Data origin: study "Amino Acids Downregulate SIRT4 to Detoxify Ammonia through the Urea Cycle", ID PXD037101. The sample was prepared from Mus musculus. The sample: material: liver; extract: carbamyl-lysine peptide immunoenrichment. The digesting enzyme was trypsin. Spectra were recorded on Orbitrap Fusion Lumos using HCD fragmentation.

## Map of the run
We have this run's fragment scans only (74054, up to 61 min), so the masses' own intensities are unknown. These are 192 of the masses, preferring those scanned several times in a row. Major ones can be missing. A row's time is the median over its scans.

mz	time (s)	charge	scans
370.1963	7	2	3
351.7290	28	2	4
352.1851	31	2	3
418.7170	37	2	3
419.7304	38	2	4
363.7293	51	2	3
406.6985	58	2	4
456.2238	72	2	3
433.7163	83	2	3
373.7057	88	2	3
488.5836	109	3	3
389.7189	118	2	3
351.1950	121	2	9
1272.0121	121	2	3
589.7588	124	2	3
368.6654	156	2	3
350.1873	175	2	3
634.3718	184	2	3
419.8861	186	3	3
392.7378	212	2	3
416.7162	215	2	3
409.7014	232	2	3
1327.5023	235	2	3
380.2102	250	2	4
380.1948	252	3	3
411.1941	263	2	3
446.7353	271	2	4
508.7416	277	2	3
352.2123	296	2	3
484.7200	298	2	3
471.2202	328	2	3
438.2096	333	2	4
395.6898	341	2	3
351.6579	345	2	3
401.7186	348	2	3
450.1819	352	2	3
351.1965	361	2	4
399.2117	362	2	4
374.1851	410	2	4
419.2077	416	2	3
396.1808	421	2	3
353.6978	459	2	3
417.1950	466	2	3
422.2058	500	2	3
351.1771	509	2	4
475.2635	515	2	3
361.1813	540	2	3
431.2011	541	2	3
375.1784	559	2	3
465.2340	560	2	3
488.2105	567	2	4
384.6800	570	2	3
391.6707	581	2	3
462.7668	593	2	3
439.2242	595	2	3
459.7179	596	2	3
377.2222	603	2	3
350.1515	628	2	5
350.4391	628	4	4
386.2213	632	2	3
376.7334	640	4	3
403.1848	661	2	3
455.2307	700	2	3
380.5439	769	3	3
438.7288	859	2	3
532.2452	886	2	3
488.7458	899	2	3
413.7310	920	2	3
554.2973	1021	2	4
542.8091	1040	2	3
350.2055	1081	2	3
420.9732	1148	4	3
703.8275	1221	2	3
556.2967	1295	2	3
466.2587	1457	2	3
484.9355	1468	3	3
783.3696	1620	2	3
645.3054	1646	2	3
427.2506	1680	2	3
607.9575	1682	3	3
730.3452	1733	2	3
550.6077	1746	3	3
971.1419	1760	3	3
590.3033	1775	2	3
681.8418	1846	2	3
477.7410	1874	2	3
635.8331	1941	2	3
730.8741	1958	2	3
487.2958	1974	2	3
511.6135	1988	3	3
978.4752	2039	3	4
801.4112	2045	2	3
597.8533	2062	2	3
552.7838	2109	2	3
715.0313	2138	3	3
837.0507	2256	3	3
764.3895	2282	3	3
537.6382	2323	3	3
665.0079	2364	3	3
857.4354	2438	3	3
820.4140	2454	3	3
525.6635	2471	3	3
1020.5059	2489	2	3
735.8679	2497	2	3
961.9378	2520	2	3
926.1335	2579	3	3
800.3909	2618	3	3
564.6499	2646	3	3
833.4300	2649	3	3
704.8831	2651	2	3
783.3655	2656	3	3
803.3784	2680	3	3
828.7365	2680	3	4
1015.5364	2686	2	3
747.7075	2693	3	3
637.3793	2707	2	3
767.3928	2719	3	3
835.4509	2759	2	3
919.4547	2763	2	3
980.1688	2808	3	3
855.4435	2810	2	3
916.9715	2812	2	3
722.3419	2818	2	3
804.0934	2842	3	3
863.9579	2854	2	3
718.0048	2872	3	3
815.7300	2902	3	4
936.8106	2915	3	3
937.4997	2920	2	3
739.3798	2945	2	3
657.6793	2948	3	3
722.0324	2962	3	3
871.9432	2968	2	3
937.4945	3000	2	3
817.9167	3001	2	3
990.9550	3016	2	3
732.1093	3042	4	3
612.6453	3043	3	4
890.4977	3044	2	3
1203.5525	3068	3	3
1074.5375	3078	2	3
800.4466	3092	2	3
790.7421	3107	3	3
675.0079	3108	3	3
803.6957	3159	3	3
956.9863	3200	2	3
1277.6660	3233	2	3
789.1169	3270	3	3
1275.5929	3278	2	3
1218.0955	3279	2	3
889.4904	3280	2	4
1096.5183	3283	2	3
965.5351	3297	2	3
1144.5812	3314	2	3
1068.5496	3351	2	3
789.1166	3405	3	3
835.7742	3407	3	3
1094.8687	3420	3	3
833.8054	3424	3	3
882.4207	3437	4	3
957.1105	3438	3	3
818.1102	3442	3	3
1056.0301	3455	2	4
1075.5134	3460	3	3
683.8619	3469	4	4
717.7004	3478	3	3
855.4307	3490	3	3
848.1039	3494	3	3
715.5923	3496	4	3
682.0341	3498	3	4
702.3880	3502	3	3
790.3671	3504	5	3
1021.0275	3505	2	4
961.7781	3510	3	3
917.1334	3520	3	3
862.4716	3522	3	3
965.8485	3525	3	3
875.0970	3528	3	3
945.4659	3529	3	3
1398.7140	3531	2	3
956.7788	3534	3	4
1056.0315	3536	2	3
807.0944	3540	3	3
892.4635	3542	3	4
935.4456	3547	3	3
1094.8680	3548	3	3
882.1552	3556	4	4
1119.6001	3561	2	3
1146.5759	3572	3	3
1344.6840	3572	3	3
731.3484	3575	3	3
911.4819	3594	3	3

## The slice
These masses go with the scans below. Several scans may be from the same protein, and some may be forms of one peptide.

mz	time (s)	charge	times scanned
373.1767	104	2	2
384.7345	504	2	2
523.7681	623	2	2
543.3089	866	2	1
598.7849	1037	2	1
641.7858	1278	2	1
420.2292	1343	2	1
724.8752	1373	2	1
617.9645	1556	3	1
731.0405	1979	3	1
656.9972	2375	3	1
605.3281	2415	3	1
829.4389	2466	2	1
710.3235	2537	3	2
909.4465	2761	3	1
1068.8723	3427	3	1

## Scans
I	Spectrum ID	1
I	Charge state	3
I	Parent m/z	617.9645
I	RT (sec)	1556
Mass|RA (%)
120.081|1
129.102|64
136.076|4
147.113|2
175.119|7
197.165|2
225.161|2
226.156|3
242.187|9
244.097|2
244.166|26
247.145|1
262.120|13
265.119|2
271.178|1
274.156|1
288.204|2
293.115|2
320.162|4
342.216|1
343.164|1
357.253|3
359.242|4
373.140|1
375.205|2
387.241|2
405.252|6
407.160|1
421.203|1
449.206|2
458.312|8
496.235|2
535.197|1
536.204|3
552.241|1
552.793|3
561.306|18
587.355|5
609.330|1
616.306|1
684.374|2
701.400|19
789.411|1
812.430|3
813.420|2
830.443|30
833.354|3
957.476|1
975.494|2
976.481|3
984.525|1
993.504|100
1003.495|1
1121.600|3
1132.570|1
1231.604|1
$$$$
Matched peaks: 147.113: y1, 789.411: y6, 1231.604: y10, 616.306: y10^2, 129.102: y1-H2O, 136.076: imm Y
Likeliest peptide: APTSYTPDMVQEEQKK [0.90]

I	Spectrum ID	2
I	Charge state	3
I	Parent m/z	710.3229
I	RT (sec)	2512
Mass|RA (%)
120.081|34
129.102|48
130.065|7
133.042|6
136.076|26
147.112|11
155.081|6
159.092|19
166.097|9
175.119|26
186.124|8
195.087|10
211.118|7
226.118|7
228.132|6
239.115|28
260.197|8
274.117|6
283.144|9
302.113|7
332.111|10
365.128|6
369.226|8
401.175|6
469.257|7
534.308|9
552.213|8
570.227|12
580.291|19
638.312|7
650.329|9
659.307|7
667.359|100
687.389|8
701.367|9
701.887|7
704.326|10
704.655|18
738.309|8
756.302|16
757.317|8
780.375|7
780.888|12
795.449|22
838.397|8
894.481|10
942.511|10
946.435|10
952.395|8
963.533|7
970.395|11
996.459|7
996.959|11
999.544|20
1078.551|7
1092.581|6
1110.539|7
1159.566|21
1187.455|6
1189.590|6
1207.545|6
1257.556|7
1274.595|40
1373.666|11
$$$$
Matched peaks: 175.119: y1, 469.257: y3, 667.359: y5, 795.449: y6, 942.511: y7, 999.544: y8, 1159.566: y9, 580.291: y9^2, 1274.595: y10, 1373.666: y11, 780.375: y12^2, 996.459: y16^2, 239.115: b2, 570.227: b5, 756.302: b6, 970.395: b8, 1187.455: b10, 650.329: y5-NH3, 1257.556: y10-NH3, 552.213: b5-H2O, 952.395: b8-H2O, 211.118: a2, 704.326: precursor-H2O^3, 704.655: precursor-NH3^3, 274.117: int DW-CO, 302.113: int DW, 332.111: int SED, 365.128: int C(cam)GF, 120.081: imm F, 133.042: imm C(cam), 159.092: imm W, 996.959: y16^2+i
Likeliest peptide: HTSEDWVDC(cam)GFKPTFFR [0.99]

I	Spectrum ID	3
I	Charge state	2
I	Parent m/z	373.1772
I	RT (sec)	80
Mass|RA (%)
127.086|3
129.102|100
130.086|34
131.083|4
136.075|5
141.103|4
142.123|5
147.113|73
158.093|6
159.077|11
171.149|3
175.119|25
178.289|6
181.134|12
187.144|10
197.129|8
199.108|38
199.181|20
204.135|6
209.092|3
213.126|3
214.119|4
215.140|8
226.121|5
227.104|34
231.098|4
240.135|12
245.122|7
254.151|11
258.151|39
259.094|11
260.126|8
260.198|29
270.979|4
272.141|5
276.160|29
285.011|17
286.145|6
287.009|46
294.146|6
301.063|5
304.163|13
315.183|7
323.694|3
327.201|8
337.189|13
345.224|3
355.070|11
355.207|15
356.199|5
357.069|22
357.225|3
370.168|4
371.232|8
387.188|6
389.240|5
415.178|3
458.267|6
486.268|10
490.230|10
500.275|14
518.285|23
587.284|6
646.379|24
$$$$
Matched peaks: 175.119: y1, 304.163: y2, 490.230: y4, 587.284: y5, 294.146: y5^2, 159.077: b2, 158.093: y1-NH3, 131.083: a2
Likeliest peptide: GTPADER [0.90]

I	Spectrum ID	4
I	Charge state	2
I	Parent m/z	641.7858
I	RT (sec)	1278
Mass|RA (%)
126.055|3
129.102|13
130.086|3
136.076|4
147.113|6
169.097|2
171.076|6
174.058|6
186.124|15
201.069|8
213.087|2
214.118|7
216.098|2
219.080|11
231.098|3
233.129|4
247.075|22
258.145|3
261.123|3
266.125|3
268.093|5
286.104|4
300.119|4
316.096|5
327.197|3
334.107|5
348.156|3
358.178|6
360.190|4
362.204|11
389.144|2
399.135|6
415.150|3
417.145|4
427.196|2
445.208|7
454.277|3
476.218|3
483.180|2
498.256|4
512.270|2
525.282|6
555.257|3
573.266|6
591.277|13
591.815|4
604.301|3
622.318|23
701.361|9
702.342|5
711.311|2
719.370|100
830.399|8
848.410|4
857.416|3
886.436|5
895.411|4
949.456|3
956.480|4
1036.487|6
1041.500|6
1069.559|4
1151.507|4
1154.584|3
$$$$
Matched peaks: 147.113: y1, 362.204: y3, 622.318: y5, 719.370: y6, 360.190: y6^2, 848.410: y7, 949.456: y8, 1036.487: y9, 1151.507: y10, 247.075: b2, 334.107: b3, 129.102: y1-H2O, 130.086: y1-NH3, 258.145: y2-NH3, 604.301: y5-H2O, 701.361: y6-H2O, 702.342: y6-NH3, 830.399: y7-H2O, 316.096: b3-H2O, 417.145: b4-H2O, 219.080: a2, 213.087: int TE-H2O, 216.098: int SQ, 231.098: int TE, 233.129: int PY-CO, 261.123: int PY, 348.156: int PYS, 358.178: int PPY, 445.208: int PPYS, 573.266: int PPYSQ, 136.076: imm Y
Likeliest peptide: MDSTEPPYSQK [0.99]

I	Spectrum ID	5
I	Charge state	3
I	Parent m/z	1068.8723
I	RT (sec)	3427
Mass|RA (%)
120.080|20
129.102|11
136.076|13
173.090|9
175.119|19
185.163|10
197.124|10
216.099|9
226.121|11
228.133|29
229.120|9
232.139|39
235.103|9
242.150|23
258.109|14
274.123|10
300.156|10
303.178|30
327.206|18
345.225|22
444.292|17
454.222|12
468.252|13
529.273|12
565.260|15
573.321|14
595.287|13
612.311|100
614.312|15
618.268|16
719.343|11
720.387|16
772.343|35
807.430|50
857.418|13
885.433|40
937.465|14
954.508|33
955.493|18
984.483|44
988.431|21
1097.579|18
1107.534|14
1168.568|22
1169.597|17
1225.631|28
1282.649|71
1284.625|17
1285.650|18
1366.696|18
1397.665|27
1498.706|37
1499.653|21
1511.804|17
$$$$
Matched peaks: 175.119: y1, 303.178: y2, 612.311: y5, 772.343: y6, 885.433: y7, 984.483: y8, 1097.579: y9, 1225.631: y10, 1282.649: y11, 1107.534: b10, 595.287: y5-NH3, 300.156: int EGI, 136.076: imm Y
Likeliest peptide: ALIDMYTEGILDLTEMIGQLVLC(cam)PPDQR [0.90]

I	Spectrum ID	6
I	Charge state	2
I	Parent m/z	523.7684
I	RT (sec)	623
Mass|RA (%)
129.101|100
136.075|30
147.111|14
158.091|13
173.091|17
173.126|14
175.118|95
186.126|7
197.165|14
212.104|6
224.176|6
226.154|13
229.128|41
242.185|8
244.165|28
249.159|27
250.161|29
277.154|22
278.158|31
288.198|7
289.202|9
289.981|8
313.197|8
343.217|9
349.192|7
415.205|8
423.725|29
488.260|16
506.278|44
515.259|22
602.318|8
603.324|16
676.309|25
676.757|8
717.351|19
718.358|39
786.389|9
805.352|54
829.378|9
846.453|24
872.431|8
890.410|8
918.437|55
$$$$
Matched peaks: 147.111: y1, 244.165: y2, 676.309: y6, 805.352: y7, 918.437: y8, 242.185: b2, 129.101: y1-H2O, 226.154: y2-H2O, 224.176: b2-H2O, 515.259: precursor-NH3^2
Likeliest peptide: KLEGC(cam)TNPK [0.99]

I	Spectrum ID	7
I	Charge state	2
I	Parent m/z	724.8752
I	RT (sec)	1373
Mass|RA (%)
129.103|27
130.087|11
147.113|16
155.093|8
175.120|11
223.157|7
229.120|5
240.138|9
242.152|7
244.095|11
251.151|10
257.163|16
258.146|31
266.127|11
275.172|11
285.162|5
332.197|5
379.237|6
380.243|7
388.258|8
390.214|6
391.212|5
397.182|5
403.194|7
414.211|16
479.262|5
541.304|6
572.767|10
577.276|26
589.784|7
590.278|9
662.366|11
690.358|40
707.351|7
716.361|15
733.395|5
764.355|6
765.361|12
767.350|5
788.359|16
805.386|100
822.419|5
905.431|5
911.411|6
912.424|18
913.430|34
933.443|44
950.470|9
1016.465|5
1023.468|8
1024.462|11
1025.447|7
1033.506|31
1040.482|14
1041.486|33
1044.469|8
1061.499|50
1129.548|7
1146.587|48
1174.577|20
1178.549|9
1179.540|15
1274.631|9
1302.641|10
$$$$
Matched peaks: 147.113: y1, 275.172: y2, 388.258: y3, 285.162: b2, 414.211: b3, 577.276: b4, 690.358: b5, 805.386: b6, 403.194: b6^2, 933.443: b7, 1061.499: b8, 1174.577: b9, 1302.641: b10, 129.103: y1-H2O, 130.087: y1-NH3, 257.163: y2-H2O, 258.146: y2-NH3, 1146.587: y9-H2O, 1274.631: y10-H2O, 397.182: b3-NH3, 788.359: b6-NH3, 1044.469: b8-NH3, 662.366: a5, 1033.506: a8, 716.361: precursor-NH3^2, 229.120: int LD, 242.152: int QL, 244.095: int DQ
Likeliest peptide: RQEYLDQQLQK [0.99]

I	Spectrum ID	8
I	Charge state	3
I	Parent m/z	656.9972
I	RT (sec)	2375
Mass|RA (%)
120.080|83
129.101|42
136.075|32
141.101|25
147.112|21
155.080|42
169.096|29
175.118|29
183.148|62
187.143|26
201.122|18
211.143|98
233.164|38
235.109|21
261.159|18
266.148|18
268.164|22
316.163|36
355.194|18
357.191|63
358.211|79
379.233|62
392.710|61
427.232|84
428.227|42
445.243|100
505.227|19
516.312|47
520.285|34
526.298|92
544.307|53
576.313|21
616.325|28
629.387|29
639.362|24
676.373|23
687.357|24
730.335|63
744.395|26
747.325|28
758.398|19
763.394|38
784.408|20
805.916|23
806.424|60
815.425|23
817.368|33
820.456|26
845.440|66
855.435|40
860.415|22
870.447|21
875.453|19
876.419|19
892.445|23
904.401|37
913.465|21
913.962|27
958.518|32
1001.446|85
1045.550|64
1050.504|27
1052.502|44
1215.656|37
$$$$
Matched peaks: 147.112: y1, 505.227: y4, 730.335: y6, 817.368: y7, 904.401: y8, 1001.446: y9, 169.096: b2, 316.163: b3, 576.313: b5, 357.191: b6^2, 784.408: b7, 392.710: b7^2, 855.435: b8, 428.227: b8^2, 129.101: y1-H2O, 892.445: y16-NH3^2, 141.101: a2, 120.080: imm F
Likeliest peptide: PAFFLHAALPSSPQDQDK [0.99]

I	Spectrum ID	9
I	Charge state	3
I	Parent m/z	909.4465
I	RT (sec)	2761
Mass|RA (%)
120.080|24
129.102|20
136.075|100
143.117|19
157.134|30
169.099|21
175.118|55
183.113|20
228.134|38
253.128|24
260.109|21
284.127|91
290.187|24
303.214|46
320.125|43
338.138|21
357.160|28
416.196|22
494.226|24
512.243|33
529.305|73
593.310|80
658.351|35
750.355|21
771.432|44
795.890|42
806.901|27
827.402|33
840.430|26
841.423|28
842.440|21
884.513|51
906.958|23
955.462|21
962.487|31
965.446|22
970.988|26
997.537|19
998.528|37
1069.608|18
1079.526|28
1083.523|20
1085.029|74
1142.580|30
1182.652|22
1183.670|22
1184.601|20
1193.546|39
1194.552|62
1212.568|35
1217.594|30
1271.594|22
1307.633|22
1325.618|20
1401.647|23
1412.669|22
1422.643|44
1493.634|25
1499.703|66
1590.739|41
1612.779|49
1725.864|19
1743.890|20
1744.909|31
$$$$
Matched peaks: 175.118: y1, 303.214: y2, 827.402: y6, 955.462: y7, 1083.523: y8, 1212.568: y9, 1325.618: y10, 1412.669: y11, 1499.703: y12, 750.355: y12^2, 1612.779: y13, 806.901: y13^2, 1725.864: y14, 906.958: y15^2, 970.988: y16^2, 1085.029: y18^2, 1271.594: y22^2, 1401.647: b14, 1194.552: y9-H2O, 1307.633: y10-H2O, 962.487: y16-NH3^2, 157.134: a2, 357.160: int PMQ
Likeliest peptide: ALGSNDPMQSILSSLEQQHEEEKR [0.90]
Probably mixed in: SSYATC(cam)VLVSEENTNAIIIEPEKR (3+), giving 529.305: y4, 658.351: y5, 771.432: y6, 884.513: y7

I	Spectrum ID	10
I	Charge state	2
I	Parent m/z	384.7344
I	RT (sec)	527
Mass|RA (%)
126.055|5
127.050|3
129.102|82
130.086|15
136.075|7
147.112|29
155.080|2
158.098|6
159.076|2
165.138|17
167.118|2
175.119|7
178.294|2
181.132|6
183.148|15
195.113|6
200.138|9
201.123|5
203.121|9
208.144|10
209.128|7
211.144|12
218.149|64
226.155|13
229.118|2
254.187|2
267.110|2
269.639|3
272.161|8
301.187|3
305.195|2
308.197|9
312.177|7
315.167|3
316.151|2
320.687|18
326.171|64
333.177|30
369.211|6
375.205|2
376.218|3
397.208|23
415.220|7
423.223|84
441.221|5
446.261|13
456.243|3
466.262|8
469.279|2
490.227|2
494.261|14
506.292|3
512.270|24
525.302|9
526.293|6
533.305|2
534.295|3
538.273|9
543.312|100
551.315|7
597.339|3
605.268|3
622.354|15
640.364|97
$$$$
Matched peaks: 147.112: y1, 218.149: y2, 333.177: y3, 446.261: y4, 543.312: y5, 272.161: y5^2, 640.364: y6, 320.687: y6^2, 226.155: b2, 551.315: b5, 622.354: b6, 129.102: y1-H2O, 130.086: y1-NH3, 200.138: y2-H2O, 201.123: y2-NH3, 315.167: y3-H2O, 316.151: y3-NH3, 525.302: y5-H2O, 526.293: y5-NH3, 312.177: y6-NH3^2, 208.144: b2-H2O, 209.128: b2-NH3, 305.195: b3-H2O, 533.305: b5-H2O, 534.295: b5-NH3, 376.218: precursor-NH3^2, 167.118: int PP-CO, 183.148: int PL-CO, 195.113: int PP, 211.144: int PL, 229.118: int LD, 308.197: int PPL, 326.171: int PLD, 397.208: int PLDA, 423.223: int PPLD, 494.261: int PPLDA
Likeliest peptide: KPPLDAK [0.99]

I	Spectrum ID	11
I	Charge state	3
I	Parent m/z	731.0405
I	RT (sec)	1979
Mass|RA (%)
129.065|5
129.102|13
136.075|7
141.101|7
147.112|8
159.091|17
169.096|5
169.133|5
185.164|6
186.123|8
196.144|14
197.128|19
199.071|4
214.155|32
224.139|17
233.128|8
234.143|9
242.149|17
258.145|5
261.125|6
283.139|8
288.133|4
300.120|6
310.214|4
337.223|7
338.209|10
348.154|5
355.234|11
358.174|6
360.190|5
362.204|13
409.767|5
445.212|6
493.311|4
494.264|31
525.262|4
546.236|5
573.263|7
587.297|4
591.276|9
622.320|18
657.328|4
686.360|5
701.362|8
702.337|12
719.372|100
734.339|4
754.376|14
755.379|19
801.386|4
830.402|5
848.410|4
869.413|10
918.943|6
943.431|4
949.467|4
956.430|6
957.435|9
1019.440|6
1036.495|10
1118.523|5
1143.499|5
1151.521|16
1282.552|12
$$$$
Relative to scan 4, the neutral mass is about 908.54 Da heavier. Recurring here: scan 4's y3, y5, y6, y6^2, y7, y8, y9 and y10.
Matched peaks: 147.112: y1, 362.204: y3, 525.262: y4, 622.320: y5, 719.372: y6, 360.190: y6^2, 848.410: y7, 949.467: y8, 1036.495: y9, 1151.521: y10, 1282.552: y11, 734.339: y12^2, 869.413: y15^2, 918.943: y16^2, 242.149: b2, 355.234: b3, 129.102: y1-H2O, 258.145: y2-NH3, 701.362: y6-H2O, 830.402: y7-H2O, 224.139: b2-H2O, 337.223: b3-H2O, 338.209: b3-NH3, 493.311: b5-H2O, 214.155: a2, 233.128: int PY-CO, 261.125: int PY, 348.154: int PYS, 358.174: int PPY, 445.212: int PPYS, 546.236: int NK(cam)MD, 573.263: int PPYSQ, 136.075: imm Y
Likeliest peptide: QLIVGVNK(cam)MDSTEPPYSQK [0.90]

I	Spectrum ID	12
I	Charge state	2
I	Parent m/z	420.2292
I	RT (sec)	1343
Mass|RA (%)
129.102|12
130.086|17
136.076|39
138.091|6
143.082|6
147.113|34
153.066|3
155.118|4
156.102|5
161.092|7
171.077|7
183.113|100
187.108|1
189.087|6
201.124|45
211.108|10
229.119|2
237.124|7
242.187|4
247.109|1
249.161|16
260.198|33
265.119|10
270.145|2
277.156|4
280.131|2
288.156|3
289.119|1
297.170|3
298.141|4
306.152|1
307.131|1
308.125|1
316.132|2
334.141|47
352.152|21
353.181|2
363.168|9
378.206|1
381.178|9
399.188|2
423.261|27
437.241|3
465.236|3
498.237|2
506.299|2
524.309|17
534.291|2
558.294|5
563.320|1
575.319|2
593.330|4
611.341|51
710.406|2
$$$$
Matched peaks: 147.113: y1, 260.198: y2, 423.261: y3, 524.309: y4, 611.341: y5, 710.406: y6, 229.119: b2, 129.102: y1-H2O, 130.086: y1-NH3, 242.187: y2-H2O, 506.299: y4-H2O, 593.330: y5-H2O, 297.170: y5-H2O^2, 211.108: b2-H2O, 298.141: b3-H2O, 399.188: b4-H2O, 201.124: a2, 288.156: a3, 161.092: int ST-CO, 171.077: int ST-H2O, 187.108: int VS, 189.087: int ST, 237.124: int TY-CO, 247.109: int TY-H2O, 249.161: int YI-CO, 265.119: int TY, 277.156: int YI, 334.141: int STY-H2O, 352.152: int STY, 378.206: int TYI, 465.236: int STYI, 136.076: imm Y
Likeliest peptide: EVSTYIK [0.99]

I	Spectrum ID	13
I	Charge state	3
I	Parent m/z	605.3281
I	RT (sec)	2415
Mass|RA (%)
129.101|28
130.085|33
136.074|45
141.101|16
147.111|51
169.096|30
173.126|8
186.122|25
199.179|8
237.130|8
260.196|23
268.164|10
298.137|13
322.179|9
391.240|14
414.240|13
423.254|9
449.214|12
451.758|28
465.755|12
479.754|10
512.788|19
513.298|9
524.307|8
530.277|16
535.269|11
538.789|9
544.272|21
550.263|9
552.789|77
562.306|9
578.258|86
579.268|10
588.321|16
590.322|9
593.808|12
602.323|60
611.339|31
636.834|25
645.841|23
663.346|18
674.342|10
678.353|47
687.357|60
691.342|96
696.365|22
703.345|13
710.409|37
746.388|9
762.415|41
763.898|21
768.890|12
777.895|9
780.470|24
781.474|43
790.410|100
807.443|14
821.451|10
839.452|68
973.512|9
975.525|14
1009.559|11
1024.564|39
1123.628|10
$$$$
Against scan 12, the neutral mass is about 974.52 Da heavier. Recurring here: scan 12's y1, y2, y4, y5 and y6.
Matched peaks: 147.111: y1, 260.196: y2, 524.307: y4, 611.339: y5, 710.409: y6, 839.452: y7, 1024.564: y8, 512.788: y8^2, 1123.628: y9, 449.214: b3, 578.258: b4, 691.342: b5, 790.410: b6, 975.525: b7, 552.789: b8^2, 602.323: b9^2, 645.841: b10^2, 696.365: b11^2, 777.895: b12^2, 129.101: y1-H2O, 130.085: y1-NH3, 479.754: b7-NH3^2, 544.272: b8-NH3^2, 593.808: b9-NH3^2, 636.834: b10-H2O^2, 687.357: b11-H2O^2, 768.890: b12-H2O^2, 550.263: a4, 663.346: a5, 762.415: a6, 136.074: imm Y
Likeliest peptide: RYEEIVK(cam)EVSTYIK [0.90]

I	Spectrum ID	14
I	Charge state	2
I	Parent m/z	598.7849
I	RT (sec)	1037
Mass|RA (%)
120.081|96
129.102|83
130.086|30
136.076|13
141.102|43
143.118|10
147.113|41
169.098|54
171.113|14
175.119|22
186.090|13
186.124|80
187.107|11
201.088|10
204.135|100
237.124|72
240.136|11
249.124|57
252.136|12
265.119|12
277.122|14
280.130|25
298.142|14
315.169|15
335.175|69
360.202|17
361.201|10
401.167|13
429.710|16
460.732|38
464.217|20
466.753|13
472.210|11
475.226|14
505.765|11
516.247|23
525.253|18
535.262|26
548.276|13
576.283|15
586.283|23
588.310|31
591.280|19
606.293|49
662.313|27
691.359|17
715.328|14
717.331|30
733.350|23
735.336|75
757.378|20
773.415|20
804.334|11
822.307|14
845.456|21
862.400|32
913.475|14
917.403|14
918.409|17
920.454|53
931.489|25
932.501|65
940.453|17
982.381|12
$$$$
Matched peaks: 147.113: y1, 204.135: y2, 335.175: y3, 464.217: y4, 535.262: y5, 606.293: y6, 735.336: y7, 920.454: y8, 460.732: y8^2, 525.253: y9^2, 277.122: b2, 591.280: b4, 662.313: b5, 733.350: b6, 862.400: b7, 129.102: y1-H2O, 130.086: y1-NH3, 186.124: y2-H2O, 187.107: y2-NH3, 717.331: y7-H2O, 516.247: y9-H2O^2, 249.124: a2, 201.088: int EA, 315.169: int EK(cam), 401.167: int EAAE, 120.081: imm F
Likeliest peptide: FEK(cam)EAAEMGK [0.90]

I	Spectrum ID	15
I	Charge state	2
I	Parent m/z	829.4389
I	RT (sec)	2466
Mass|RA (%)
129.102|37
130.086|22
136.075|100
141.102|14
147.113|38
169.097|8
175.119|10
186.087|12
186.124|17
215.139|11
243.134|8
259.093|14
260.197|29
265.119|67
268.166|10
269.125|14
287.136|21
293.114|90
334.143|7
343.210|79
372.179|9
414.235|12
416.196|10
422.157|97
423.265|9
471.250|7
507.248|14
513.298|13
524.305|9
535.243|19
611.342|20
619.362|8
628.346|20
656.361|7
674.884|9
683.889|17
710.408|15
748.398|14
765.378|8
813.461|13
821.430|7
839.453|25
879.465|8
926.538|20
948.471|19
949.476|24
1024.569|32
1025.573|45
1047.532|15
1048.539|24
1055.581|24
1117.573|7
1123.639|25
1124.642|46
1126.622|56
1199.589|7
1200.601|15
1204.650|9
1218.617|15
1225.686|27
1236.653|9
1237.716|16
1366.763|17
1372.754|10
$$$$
Compared with scan 13, the neutral mass is about 156.10 Da lighter. Shared peaks include that scan's y1, y2, y4, y5, y6, y7, y8 and y9. Moved by the same mass: that scan's b3 to 293.114 (b2 here), b4 to 422.157 (b3 here), b5 to 535.243 (b4 here).
Matched peaks: 147.113: y1, 260.197: y2, 423.265: y3, 524.305: y4, 611.342: y5, 710.408: y6, 839.453: y7, 1024.569: y8, 1123.639: y9, 293.114: b2, 422.157: b3, 535.243: b4, 948.471: b7, 1047.532: b8, 129.102: y1-H2O, 130.086: y1-NH3, 265.119: a2, 507.248: a4, 215.139: int EI-CO, 243.134: int EI, 259.093: int EE, 372.179: int EEI, 414.235: int VK(cam)E, 471.250: int EEIV, 136.075: imm Y
Likeliest peptide: YEEIVK(cam)EVSTYIK [0.90]

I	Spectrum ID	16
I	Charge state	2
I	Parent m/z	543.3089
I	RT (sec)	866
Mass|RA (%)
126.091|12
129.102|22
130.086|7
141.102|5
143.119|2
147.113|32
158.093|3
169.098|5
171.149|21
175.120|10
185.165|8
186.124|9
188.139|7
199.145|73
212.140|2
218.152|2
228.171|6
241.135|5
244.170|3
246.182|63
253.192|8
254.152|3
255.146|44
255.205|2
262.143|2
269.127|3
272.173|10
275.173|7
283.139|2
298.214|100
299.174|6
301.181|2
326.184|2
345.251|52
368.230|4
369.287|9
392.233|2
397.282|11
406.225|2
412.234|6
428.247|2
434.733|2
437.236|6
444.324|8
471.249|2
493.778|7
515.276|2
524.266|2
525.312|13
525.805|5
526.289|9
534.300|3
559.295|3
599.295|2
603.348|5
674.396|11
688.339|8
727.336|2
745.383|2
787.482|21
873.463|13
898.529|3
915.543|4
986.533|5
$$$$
Matched peaks: 147.113: y1, 218.152: y2, 275.173: y3, 412.234: y4, 559.295: y5, 688.339: y6, 873.463: y7, 437.236: y7^2, 986.533: y8, 493.778: y8^2, 674.396: b5, 406.225: b6^2, 434.733: b7^2, 129.102: y1-H2O, 130.086: y1-NH3, 185.165: a2, 534.300: precursor-H2O^2
Likeliest peptide: VLK(cam)EFHGAK [0.75]

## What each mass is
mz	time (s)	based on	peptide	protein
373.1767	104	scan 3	GTPADER	Kif13b
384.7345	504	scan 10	KPPLDAK	Gsta2
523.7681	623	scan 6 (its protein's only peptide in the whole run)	KLEGC(cam)TNPK	Shtn1 (rests on one peptide)
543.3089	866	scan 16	VLK(cam)EFHGAK (uncertain)	Gatd3, if the peptide is right
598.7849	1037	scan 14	FEK(cam)EAAEMGK	Eef1a1 (or a close relative)
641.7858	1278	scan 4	MDSTEPPYSQK	Eef1a1
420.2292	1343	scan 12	EVSTYIK	Eef1a1
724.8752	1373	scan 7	RQEYLDQQLQK	Kif13b
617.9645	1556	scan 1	APTSYTPDMVQEEQKK	Tm6sf2
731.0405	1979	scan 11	QLIVGVNK(cam)MDSTEPPYSQK	Eef1a1
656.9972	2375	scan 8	PAFFLHAALPSSPQDQDK	Tm6sf2
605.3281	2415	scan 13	RYEEIVK(cam)EVSTYIK	Eef1a1
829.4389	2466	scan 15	YEEIVK(cam)EVSTYIK	Eef1a1
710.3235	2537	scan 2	HTSEDWVDC(cam)GFKPTFFR	Gpam
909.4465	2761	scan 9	ALGSNDPMQSILSSLEQQHEEEKR	Kif13b
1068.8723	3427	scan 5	ALIDMYTEGILDLTEMIGQLVLC(cam)PPDQR	Gsta2

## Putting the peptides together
- Scans 1 and 8: 2 peptides of Transmembrane 6 superfamily member 2 (Tm6sf2, Q8R1J1). These scans cover residues 195-210 and 358-375 of its 378 residues.
- Scans 3, 7 and 9: 3 peptides of Kinesin family member 13B (Kif13b, A0A286YCV9). These scans cover residues 600-623, 1102-1112 and 1239-1245 of its 1847 residues.
- Scans 4, 11, 12, 13, 14 and 15: 6 peptides of Elongation factor 1-alpha 1 (Eef1a1, P10126). These scans cover residues 42-51 and 147-179 of its 462 residues. 1 of the peptides could also come from a close relative.
- Scans 5 and 10: 2 peptides of Glutathione S-transferase A2 (Gsta2, P10648). These scans cover residues 90-117 and 205-211 of its 222 residues.